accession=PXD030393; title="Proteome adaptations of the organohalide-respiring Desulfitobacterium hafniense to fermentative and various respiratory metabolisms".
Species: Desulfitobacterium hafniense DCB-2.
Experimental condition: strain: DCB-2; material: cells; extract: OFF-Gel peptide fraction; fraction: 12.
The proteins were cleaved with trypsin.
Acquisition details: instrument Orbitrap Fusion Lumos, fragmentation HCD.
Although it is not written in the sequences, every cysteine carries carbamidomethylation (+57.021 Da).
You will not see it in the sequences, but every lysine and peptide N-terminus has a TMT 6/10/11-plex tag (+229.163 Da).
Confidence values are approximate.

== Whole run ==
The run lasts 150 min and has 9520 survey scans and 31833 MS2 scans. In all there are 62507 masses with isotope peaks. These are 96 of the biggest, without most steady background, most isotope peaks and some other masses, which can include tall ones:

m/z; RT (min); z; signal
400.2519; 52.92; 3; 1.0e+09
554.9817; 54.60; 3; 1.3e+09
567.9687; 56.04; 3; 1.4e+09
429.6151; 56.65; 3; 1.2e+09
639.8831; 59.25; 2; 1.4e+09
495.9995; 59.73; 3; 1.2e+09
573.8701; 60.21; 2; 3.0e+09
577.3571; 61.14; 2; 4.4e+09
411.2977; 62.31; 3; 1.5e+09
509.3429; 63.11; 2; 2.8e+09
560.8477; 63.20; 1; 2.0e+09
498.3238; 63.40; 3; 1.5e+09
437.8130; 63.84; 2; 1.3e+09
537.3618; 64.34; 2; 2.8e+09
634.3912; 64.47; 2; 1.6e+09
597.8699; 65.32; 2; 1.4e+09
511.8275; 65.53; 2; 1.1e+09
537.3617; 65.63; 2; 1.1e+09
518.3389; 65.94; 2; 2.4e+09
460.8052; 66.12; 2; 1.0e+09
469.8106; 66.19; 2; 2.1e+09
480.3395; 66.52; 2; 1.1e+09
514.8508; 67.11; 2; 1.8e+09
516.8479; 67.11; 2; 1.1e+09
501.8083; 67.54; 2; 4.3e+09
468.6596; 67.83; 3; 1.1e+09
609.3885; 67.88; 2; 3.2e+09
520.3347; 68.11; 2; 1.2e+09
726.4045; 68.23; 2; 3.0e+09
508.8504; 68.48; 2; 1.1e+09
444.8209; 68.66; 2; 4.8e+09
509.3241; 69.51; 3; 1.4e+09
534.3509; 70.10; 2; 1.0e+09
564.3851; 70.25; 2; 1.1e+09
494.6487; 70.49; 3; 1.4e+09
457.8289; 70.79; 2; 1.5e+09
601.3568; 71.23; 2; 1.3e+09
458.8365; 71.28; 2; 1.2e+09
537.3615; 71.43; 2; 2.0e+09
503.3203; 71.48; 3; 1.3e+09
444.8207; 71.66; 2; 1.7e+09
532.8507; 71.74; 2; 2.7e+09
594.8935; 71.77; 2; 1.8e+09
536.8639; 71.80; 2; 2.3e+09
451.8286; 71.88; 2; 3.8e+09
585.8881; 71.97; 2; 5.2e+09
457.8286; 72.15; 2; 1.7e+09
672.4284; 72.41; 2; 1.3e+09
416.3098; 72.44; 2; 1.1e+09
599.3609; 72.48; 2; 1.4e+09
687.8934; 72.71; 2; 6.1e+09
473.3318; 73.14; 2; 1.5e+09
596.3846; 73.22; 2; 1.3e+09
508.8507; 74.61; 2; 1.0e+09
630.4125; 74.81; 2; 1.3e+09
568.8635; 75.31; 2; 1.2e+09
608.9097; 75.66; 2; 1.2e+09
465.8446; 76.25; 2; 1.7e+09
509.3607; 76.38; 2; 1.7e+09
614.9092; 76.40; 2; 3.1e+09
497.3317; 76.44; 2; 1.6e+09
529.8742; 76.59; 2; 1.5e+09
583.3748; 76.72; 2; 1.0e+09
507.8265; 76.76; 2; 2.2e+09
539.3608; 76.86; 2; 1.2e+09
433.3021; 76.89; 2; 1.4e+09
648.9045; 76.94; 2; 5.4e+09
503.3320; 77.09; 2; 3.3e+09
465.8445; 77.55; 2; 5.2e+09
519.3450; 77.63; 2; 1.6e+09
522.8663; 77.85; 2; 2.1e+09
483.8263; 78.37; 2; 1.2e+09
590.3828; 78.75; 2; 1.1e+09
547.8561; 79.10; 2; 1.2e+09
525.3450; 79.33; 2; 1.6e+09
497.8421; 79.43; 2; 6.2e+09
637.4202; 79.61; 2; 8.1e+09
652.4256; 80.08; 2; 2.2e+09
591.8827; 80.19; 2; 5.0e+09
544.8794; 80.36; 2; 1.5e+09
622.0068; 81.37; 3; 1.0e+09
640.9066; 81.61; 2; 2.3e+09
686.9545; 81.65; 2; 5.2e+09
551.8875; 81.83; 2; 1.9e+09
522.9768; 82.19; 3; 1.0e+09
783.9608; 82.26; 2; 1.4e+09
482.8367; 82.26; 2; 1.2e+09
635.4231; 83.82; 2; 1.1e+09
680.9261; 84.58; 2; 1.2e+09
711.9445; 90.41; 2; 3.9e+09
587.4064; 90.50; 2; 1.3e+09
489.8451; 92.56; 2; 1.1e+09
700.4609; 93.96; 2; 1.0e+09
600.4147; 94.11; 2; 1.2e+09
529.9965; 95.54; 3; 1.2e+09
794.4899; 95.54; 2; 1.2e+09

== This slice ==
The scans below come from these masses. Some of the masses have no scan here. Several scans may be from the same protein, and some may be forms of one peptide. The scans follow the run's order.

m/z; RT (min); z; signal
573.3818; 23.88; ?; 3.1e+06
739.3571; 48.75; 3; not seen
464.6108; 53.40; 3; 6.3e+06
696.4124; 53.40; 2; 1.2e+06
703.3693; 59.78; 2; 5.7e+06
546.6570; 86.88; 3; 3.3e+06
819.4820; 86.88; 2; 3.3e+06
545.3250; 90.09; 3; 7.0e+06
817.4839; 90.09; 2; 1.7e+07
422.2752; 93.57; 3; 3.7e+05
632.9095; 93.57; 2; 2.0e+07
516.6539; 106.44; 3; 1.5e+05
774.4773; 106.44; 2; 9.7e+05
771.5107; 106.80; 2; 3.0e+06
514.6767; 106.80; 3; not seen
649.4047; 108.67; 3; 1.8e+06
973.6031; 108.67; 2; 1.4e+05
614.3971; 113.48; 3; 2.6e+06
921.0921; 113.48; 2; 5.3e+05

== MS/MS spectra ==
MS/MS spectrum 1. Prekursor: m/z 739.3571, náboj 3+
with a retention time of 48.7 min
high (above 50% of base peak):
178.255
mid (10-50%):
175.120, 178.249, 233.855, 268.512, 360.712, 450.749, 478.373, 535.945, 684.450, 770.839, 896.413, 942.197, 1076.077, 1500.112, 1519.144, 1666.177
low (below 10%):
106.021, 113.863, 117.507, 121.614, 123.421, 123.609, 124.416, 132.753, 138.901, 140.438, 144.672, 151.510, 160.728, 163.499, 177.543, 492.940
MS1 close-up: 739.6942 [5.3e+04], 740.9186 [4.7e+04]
Fragment ions: no assignments
Ranking: unidentified

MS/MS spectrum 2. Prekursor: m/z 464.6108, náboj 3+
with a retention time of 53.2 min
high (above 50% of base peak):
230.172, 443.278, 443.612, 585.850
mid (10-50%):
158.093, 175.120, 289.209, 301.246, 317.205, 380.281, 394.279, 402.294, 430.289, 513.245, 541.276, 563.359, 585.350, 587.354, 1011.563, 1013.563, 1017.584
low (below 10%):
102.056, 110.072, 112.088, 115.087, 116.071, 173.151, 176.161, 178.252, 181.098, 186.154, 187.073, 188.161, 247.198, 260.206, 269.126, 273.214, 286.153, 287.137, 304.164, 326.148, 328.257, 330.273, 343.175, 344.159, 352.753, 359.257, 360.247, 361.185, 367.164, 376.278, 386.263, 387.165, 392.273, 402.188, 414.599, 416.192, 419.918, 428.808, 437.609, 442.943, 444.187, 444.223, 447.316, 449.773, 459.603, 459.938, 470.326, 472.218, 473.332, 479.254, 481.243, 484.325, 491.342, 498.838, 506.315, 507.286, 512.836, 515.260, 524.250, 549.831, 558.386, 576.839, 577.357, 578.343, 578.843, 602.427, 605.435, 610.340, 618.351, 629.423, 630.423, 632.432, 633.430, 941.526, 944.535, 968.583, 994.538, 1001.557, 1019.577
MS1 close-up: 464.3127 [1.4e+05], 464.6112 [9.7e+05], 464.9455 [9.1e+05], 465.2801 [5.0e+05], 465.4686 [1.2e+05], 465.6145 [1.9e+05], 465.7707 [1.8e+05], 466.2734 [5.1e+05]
Fragment ions:
y1	175.120
y2	304.164
y3	361.185
y3^2	181.098
b1	317.205
b2	430.289
b3^2	394.279
y1-NH3	158.093
y2-H2O	286.153
y2-NH3	287.137
y3-H2O	343.175
y3-NH3	344.159
y4-CH4SO	444.223
y5-CH4SO	541.276
a1	289.209
a2	402.294
parent-CH4SO^3	443.278
imm. E	102.056
imm. R-NH3	112.088
intact tag	230.172
parent-CH4SO^3 13C	443.612
Ranking:
- SLKPM[+15.9949]GER, 0.90
- SLKP[+15.9949]MGER, 0.10

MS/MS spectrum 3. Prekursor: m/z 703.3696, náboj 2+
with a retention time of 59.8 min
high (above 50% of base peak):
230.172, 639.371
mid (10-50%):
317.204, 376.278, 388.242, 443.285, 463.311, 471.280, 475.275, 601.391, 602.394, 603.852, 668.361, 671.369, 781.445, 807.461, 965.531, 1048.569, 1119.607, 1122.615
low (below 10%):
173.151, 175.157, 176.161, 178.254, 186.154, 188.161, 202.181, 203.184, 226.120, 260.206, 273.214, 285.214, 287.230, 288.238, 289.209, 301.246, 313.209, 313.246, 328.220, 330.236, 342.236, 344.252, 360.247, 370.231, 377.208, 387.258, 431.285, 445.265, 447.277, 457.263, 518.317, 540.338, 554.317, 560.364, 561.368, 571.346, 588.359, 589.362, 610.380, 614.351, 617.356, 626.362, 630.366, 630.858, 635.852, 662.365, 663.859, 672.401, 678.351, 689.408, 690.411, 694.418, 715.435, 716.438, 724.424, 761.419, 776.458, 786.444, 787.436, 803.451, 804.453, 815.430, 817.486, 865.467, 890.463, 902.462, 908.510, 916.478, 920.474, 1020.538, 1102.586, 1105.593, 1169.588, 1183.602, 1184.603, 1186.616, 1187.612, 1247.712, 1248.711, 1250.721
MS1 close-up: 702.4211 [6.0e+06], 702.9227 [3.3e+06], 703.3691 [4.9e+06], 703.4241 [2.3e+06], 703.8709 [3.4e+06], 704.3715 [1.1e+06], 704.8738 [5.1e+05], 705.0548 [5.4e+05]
Fragment ions:
y1	376.278
y2	463.311
y3	610.380
y4	724.424
b1	377.208
y5-CH4SO	807.461
y6-CH4SO	908.510
y7-CH4SO	965.531
b2-CH4SO	370.231
b3-CH4SO	471.280
parent-CH4SO^2	671.369
intact tag	230.172
Ranking:
- M[+15.9949]GTM[+15.9949]NFSK, 0.90
Probably mixed in: SASITNPQK, 2+, precursor 702.42. Ions: b2 388.242, b3 475.275, b4 588.359, y3 601.391, b5 689.408, y4 715.435, b6 803.451

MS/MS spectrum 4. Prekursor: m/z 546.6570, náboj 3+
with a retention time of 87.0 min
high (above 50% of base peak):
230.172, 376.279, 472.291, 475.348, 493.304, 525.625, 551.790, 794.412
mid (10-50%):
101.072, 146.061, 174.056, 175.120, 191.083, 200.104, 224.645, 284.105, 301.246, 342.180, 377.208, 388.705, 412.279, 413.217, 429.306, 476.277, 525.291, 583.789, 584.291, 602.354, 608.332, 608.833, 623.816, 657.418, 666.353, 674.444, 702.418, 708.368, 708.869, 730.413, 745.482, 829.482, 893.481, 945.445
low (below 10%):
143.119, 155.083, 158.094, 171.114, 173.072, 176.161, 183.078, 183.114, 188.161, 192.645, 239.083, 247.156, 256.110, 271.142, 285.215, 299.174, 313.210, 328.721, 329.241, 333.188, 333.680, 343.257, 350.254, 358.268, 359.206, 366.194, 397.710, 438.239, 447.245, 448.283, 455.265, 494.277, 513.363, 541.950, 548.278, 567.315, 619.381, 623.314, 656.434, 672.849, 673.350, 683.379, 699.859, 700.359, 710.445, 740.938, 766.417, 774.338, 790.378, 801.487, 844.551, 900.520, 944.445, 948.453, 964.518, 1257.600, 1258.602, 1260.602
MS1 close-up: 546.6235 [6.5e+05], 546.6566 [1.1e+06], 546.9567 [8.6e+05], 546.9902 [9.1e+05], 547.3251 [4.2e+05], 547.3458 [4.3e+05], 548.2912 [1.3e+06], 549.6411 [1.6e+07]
Fragment ions:
y1	376.279
y2	475.348
y4	674.444
y5	745.482
y6	844.551
b1	377.208
b2	476.277
b3	666.353
b4	794.412
b5	893.481
b6	964.518
y1-H2O	358.268
y4-H2O	656.434
y4-NH3	657.418
b2-CH4SO	412.279
b3-CH4SO	602.354
b4-CH4SO	730.413
b5-CH4SO	829.482
b6-CH4SO	900.520
a2	448.283
a4	766.417
int(AQA)	271.142
int(QVA)	299.174
imm. Q	101.072
intact tag	230.172
Ranking:
- M[+15.9949]VW[+3.9949]QVAQAVK, 0.90

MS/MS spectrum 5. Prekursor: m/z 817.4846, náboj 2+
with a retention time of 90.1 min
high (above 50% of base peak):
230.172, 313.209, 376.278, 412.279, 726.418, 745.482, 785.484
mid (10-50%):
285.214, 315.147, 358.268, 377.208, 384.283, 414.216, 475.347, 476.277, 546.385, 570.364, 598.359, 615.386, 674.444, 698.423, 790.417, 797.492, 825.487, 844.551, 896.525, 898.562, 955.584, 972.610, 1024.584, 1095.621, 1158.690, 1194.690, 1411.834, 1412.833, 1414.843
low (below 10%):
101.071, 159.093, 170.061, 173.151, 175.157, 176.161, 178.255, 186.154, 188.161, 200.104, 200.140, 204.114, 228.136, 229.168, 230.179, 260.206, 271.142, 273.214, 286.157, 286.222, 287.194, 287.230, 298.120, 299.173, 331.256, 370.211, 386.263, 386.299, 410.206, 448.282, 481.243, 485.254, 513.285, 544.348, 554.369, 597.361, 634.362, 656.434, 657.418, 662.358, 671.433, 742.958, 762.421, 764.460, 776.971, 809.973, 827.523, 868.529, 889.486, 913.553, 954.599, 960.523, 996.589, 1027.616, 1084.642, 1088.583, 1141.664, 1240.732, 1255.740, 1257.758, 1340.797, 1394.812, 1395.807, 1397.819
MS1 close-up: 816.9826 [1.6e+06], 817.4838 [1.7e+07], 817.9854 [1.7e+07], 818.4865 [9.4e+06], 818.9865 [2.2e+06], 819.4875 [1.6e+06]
Against scan 4, this peptide measures about 3.99 Da lighter. The peaks in common include scan 4's b1, b2, y1, y2, y4, y5 and y6. Moved by the same mass: that scan's b3 to 662.358, b4 to 790.417, b5 to 889.486, b6 to 960.523.
Fragment ions:
y1	376.278
y2	475.347
y3	546.385
y4	674.444
y5	745.482
y6	844.551
y7	972.610
y8	1158.690
y9	1257.758
b1	377.208
b2	476.277
b3	662.358
b4	790.417
b5	889.486
b6	960.523
b7	1088.583
y1-H2O	358.268
y4-H2O	656.434
y4-NH3	657.418
y6-NH3	827.523
y7-NH3	955.584
y8-NH3	1141.664
y9-NH3	1240.732
b2-CH4SO	412.279
b3-CH4SO	598.359
b4-CH4SO	726.418
b5-CH4SO	825.487
b6-CH4SO	896.525
b7-CH4SO	1024.584
b8-CH4SO	1095.621
b9-CH4SO	1194.690
a2	448.282
a3	634.362
a4	762.421
parent-CH4SO^2	785.484
int(AQA)	271.142
int(QVA)	299.173
int(VAQA)	370.211
int(VWQ)	414.216
int(WQVA)	485.254
int(VWQV)	513.285
imm. Q	101.071
imm. W	159.093
intact tag	230.172
Ranking:
- M[+15.9949]VWQVAQAVK, 0.99

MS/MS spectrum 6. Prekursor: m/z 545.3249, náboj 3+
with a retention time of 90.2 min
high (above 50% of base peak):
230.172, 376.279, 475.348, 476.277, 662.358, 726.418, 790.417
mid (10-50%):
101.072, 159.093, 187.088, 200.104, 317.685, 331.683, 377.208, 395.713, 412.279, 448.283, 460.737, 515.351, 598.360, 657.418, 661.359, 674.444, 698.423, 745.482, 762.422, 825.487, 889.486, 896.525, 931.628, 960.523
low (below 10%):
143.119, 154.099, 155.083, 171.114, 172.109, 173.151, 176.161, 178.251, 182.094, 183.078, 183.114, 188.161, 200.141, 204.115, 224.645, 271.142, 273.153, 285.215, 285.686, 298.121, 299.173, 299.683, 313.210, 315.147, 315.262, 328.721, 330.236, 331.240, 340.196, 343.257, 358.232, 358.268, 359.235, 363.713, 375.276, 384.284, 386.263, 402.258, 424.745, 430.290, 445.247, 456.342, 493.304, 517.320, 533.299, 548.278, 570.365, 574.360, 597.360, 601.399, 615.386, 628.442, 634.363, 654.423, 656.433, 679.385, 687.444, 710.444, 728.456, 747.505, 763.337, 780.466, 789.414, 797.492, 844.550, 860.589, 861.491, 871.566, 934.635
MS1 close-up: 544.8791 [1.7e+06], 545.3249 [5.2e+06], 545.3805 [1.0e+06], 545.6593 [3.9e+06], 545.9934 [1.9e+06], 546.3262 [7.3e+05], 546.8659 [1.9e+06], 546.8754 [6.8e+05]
Same neutral mass as scan 5, at another charge and at about the same time. Shared peaks include that scan's b4, b5, b6, y1, y2, y4, y5 and y6.
Fragment ions:
y1	376.279
y2	475.348
y4	674.444
y5	745.482
y6	844.550
b1	377.208
b2	476.277
b3	662.358
b4	790.417
b5	889.486
b6	960.523
y1-H2O	358.268
y4-H2O	656.433
y4-NH3	657.418
y5-NH3	728.456
b2-CH4SO	412.279
b3-CH4SO	598.360
b4-CH4SO	726.418
b5-CH4SO	825.487
b6-CH4SO	896.525
a2	448.283
a3	634.363
a4	762.422
a5	861.491
int(VA-CO)	143.119
int(VA)	171.114
int(AQ-CO)	172.109
int(AQ)	200.104
int(AQA)	271.142
int(QVA)	299.173
int(WQ)	315.147
imm. Q	101.072
imm. W	159.093
intact tag	230.172
Ranking:
- M[+15.9949]VWQVAQAVK, 0.99

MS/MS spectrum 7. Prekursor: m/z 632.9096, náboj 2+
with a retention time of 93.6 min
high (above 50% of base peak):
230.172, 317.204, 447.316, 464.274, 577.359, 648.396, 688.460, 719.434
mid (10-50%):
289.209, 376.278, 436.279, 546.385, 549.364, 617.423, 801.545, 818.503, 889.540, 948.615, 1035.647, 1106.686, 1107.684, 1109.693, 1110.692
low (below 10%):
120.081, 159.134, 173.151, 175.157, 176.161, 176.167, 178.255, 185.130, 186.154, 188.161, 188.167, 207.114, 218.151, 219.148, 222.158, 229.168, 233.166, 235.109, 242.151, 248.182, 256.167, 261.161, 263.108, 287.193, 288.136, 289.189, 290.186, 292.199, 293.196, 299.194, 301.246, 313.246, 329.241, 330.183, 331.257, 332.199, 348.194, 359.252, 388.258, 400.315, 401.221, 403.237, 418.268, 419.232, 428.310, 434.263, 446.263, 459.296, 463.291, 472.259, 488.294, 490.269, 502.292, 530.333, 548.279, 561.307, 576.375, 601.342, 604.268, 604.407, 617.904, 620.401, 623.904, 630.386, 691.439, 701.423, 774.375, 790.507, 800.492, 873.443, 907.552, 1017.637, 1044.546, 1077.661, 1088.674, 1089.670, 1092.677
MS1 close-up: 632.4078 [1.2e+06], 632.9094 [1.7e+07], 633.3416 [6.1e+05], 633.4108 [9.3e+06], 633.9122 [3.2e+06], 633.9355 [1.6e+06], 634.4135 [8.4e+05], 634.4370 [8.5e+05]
Fragment ions:
y1	376.278
y2	447.316
y3	546.385
y4	617.423
y5	688.460
y6	801.545
y7	948.615
b1	317.204
b2	464.274
b3	577.359
b4	648.396
b5	719.434
b6	818.503
b7	889.540
y1-NH3	359.252
b2-H2O	446.263
b4-H2O	630.386
b5-H2O	701.423
b6-H2O	800.492
a1	289.209
a2	436.279
a3	549.364
a4	620.401
a5	691.439
a6	790.507
parent-H2O^2	623.904
int(LA)	185.130
int(FL-CO)	233.166
int(AAV)	242.151
int(LAA)	256.167
int(FL)	261.161
int(FLA)	332.199
int(FLAA)	403.237
imm. F	120.081
intact tag	230.172
Ranking:
- SFLAAVAK, 0.99

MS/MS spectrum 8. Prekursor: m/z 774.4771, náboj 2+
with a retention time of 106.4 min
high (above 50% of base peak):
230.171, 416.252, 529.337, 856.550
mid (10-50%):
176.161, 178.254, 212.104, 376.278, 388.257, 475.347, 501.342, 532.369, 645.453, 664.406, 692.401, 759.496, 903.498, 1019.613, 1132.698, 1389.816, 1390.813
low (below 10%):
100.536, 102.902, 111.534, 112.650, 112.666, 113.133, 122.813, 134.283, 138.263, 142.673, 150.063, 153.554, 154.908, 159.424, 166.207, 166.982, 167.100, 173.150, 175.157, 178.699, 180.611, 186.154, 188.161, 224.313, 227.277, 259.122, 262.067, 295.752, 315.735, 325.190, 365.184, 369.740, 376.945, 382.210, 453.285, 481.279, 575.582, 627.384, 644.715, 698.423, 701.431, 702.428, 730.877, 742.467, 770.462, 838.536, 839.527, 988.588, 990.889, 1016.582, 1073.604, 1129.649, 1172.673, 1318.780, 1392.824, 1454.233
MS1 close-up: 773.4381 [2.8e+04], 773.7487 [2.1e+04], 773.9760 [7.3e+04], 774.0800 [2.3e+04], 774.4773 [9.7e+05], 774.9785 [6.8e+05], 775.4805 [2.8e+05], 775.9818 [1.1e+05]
Fragment ions:
y1	376.278
y2	475.347
y3	532.369
y4	645.453
y5	759.496
y6	856.550
y7	1019.613
y8	1132.698
b1	416.252
b2	529.337
b3	692.401
b5	903.498
b6	1016.582
b7	1073.604
b8	1172.673
y5-NH3	742.467
y6-NH3	839.527
a1	388.257
a2	501.342
a3	664.406
a6	988.588
int(PN)	212.104
int(PNL)	325.190
int(PNLG)	382.210
int(PNLGV)	481.279
intact tag	230.171
Ranking:
- WLYPNLGVK, 0.99

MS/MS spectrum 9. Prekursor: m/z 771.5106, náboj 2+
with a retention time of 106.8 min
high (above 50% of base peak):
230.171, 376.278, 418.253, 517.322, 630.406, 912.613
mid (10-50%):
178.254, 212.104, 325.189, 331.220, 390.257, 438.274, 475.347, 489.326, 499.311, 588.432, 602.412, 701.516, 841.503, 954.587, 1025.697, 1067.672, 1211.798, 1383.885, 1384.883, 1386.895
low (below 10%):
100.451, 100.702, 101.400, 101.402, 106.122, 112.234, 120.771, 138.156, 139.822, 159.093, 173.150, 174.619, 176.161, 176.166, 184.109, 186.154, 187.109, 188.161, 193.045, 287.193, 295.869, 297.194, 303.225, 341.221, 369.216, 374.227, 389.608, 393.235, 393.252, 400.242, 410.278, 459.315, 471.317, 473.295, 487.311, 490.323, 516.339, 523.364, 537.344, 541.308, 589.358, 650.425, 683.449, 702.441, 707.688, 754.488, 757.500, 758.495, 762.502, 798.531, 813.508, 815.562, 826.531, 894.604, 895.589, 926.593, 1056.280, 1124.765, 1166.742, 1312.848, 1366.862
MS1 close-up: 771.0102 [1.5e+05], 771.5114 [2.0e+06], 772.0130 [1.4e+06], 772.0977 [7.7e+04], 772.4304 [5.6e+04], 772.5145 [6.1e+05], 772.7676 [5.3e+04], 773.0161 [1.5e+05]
Fragment ions:
y1	376.278
y2	475.347
y3	588.432
y4	701.516
y5	815.562
y6	912.613
y7	1025.697
y8	1124.765
y9	1211.798
b1	331.220
b2	418.253
b3	517.322
b4	630.406
b6	841.503
b7	954.587
b8	1067.672
b9	1166.742
y5-NH3	798.531
y6-NH3	895.589
b2-H2O	400.242
b3-H2O	499.311
a1	303.225
a2	390.257
a3	489.326
a4	602.412
a6	813.508
a7	926.593
parent-H2O^2	762.502
int(PN-CO)	184.109
int(SV)	187.109
int(PN)	212.104
int(LPN)	325.189
int(NLL)	341.221
int(LPNL)	438.274
int(PNLLV)	537.344
intact tag	230.171
Ranking:
- TSVLPNLLVK, 0.99

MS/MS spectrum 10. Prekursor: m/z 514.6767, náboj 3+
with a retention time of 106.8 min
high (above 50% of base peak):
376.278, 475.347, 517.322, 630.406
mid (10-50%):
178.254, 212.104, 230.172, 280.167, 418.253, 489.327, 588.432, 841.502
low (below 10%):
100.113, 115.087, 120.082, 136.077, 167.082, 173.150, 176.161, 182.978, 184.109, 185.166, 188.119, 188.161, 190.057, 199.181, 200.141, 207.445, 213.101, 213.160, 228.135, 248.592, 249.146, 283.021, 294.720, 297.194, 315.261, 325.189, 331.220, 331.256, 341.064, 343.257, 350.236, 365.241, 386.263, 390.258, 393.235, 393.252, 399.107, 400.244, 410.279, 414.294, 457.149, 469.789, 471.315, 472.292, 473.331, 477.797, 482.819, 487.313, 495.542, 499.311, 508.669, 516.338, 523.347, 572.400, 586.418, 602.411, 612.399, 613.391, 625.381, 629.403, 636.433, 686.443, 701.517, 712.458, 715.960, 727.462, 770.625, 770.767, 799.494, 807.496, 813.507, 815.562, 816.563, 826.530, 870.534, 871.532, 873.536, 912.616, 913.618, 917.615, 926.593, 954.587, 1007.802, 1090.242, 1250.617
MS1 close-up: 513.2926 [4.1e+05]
Same neutral mass as scan 9, in a different charge state and at about the same time. The peaks in common include that scan's b6, b7, y1, y2, y3, y4, y5 and y6.
Fragment ions:
y1	376.278
y2	475.347
y3	588.432
y3^2	294.720
y4	701.517
y5	815.562
y6	912.616
b1	331.220
b2	418.253
b3	517.322
b4	630.406
b5	727.462
b6	841.502
b7	954.587
b2-H2O	400.244
b3-H2O	499.311
b4-H2O	612.399
a2	390.258
a3	489.327
a4	602.411
a6	813.507
a7	926.593
parent-H2O^3	508.669
int(PN-CO)	184.109
int(VL-CO)	185.166
int(NL-CO)	200.141
int(PN)	212.104
int(VL)	213.160
int(NL)	228.135
int(LPN)	325.189
intact tag	230.172
Ranking:
- TSVLPNLLVK, 0.99

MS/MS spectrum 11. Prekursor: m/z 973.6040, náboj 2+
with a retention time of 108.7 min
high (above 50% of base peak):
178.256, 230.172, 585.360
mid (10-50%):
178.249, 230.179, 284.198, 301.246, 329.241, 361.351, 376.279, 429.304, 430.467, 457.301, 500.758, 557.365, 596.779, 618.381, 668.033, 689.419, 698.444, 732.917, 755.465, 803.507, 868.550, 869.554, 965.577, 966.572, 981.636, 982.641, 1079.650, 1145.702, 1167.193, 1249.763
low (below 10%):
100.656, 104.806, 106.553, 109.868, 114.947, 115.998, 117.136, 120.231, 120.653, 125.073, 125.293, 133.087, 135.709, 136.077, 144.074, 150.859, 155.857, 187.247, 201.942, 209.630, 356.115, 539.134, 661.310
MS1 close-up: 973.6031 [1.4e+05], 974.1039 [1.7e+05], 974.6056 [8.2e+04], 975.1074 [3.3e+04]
Fragment ions:
y1	376.279
y3	618.381
y4	689.419
y6	965.577
b1	329.241
b2	457.301
b3	585.360
b4	698.444
b5	755.465
b6	868.550
b7	981.636
a1	301.246
a2	429.304
a3	557.365
int(LGL)	284.198
imm. Y	136.077
intact tag	230.172
b6 13C	869.554
y6 13C	966.572
b7 13C	982.641
Ranking:
- VQQLGLLYIANQK, 0.99

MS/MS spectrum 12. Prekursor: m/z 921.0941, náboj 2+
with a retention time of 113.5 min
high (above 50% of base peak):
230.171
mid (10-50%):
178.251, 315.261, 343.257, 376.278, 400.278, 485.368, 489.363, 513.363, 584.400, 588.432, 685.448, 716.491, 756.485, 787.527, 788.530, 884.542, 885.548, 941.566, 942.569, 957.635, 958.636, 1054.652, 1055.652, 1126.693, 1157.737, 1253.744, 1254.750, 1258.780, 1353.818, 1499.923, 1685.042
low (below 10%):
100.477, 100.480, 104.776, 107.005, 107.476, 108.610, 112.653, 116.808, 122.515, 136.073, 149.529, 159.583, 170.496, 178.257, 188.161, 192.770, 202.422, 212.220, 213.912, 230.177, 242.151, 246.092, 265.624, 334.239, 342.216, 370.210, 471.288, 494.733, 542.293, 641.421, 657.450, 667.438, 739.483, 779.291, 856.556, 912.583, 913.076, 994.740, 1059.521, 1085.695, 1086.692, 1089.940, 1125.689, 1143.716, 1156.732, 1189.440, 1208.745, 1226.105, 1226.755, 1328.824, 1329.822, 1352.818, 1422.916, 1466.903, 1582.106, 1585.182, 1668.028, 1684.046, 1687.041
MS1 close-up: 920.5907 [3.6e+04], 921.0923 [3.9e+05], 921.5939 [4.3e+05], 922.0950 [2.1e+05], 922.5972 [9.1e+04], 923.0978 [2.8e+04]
Fragment ions:
y1	376.278
y2	489.363
y3	588.432
y4	716.491
y5	787.527
y7	957.635
y8	1085.695
y9	1156.732
y11	1328.824
b1	343.257
b2	400.278
b3	513.363
b4	584.400
b5	685.448
b6	756.485
b7	884.542
b8	941.566
b9	1054.652
b10	1125.689
b11	1253.744
b12	1352.818
b5-H2O	667.438
a1	315.261
a3	485.368
a5	657.450
a7	856.556
parent-NH3^2	912.583
int(GIA)	242.151
int(AQGL)	370.210
intact tag	230.171
b7 13C	885.548
parent-NH3^2 13C	913.076
y8 13C	1086.692
b11 13C	1254.750
Ranking:
- IGIATAQGLAQVLK, 0.99

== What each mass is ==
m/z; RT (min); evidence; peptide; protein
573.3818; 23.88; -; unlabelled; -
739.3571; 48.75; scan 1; unlabelled; -
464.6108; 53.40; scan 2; SLKPM[+15.9949]GER (site uncertain); Putative gluconeogenesis factor (B8FXW5)
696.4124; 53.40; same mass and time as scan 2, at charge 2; SLKPM[+15.9949]GER (site uncertain); Putative gluconeogenesis factor (B8FXW5)
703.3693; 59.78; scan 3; M[+15.9949]GTM[+15.9949]NFSK; IrrE N-terminal-like domain-containing protein (B8FVT0)
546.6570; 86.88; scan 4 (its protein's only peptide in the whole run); M[+15.9949]VW[+3.9949]QVAQAVK; pyrD (rests on one peptide)
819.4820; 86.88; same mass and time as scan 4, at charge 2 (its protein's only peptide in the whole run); M[+15.9949]VW[+3.9949]QVAQAVK; pyrD (rests on one peptide)
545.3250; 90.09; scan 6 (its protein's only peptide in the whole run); M[+15.9949]VWQVAQAVK; pyrD (rests on one peptide)
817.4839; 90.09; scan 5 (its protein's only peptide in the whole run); M[+15.9949]VWQVAQAVK; pyrD (rests on one peptide)
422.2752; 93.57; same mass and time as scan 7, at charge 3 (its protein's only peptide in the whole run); SFLAAVAK; NMT1/THI5 like domain protein (B8FX55) (rests on one peptide)
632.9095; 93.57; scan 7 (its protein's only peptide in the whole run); SFLAAVAK; NMT1/THI5 like domain protein (B8FX55) (rests on one peptide)
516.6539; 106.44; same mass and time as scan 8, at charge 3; WLYPNLGVK; Putative gluconeogenesis factor (B8FXW5)
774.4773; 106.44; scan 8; WLYPNLGVK; Putative gluconeogenesis factor (B8FXW5)
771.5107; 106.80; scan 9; TSVLPNLLVK; Putative gluconeogenesis factor (B8FXW5)
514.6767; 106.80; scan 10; TSVLPNLLVK; Putative gluconeogenesis factor (B8FXW5)
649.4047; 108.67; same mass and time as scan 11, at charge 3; VQQLGLLYIANQK; IrrE N-terminal-like domain-containing protein (B8FVT0)
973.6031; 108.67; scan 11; VQQLGLLYIANQK; IrrE N-terminal-like domain-containing protein (B8FVT0)
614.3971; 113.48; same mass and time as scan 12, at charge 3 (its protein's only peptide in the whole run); IGIATAQGLAQVLK; Peptidase M22 glycoprotease (B8G2C9) (rests on one peptide)
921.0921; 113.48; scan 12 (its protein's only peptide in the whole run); IGIATAQGLAQVLK; Peptidase M22 glycoprotease (B8G2C9) (rests on one peptide)

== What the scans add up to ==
- Scans 2, 8, 9 and 10: 3 peptides of Putative gluconeogenesis factor (Dhaf_4721, B8FXW5). These scans cover residues 15-23, 308-317 and 433-440 of its 457 residues.
- Scans 3 and 11: 2 peptides of IrrE N-terminal-like domain-containing protein (Dhaf_0651, B8FVT0). These scans cover residues 88-95 and 188-200 of its 215 residues.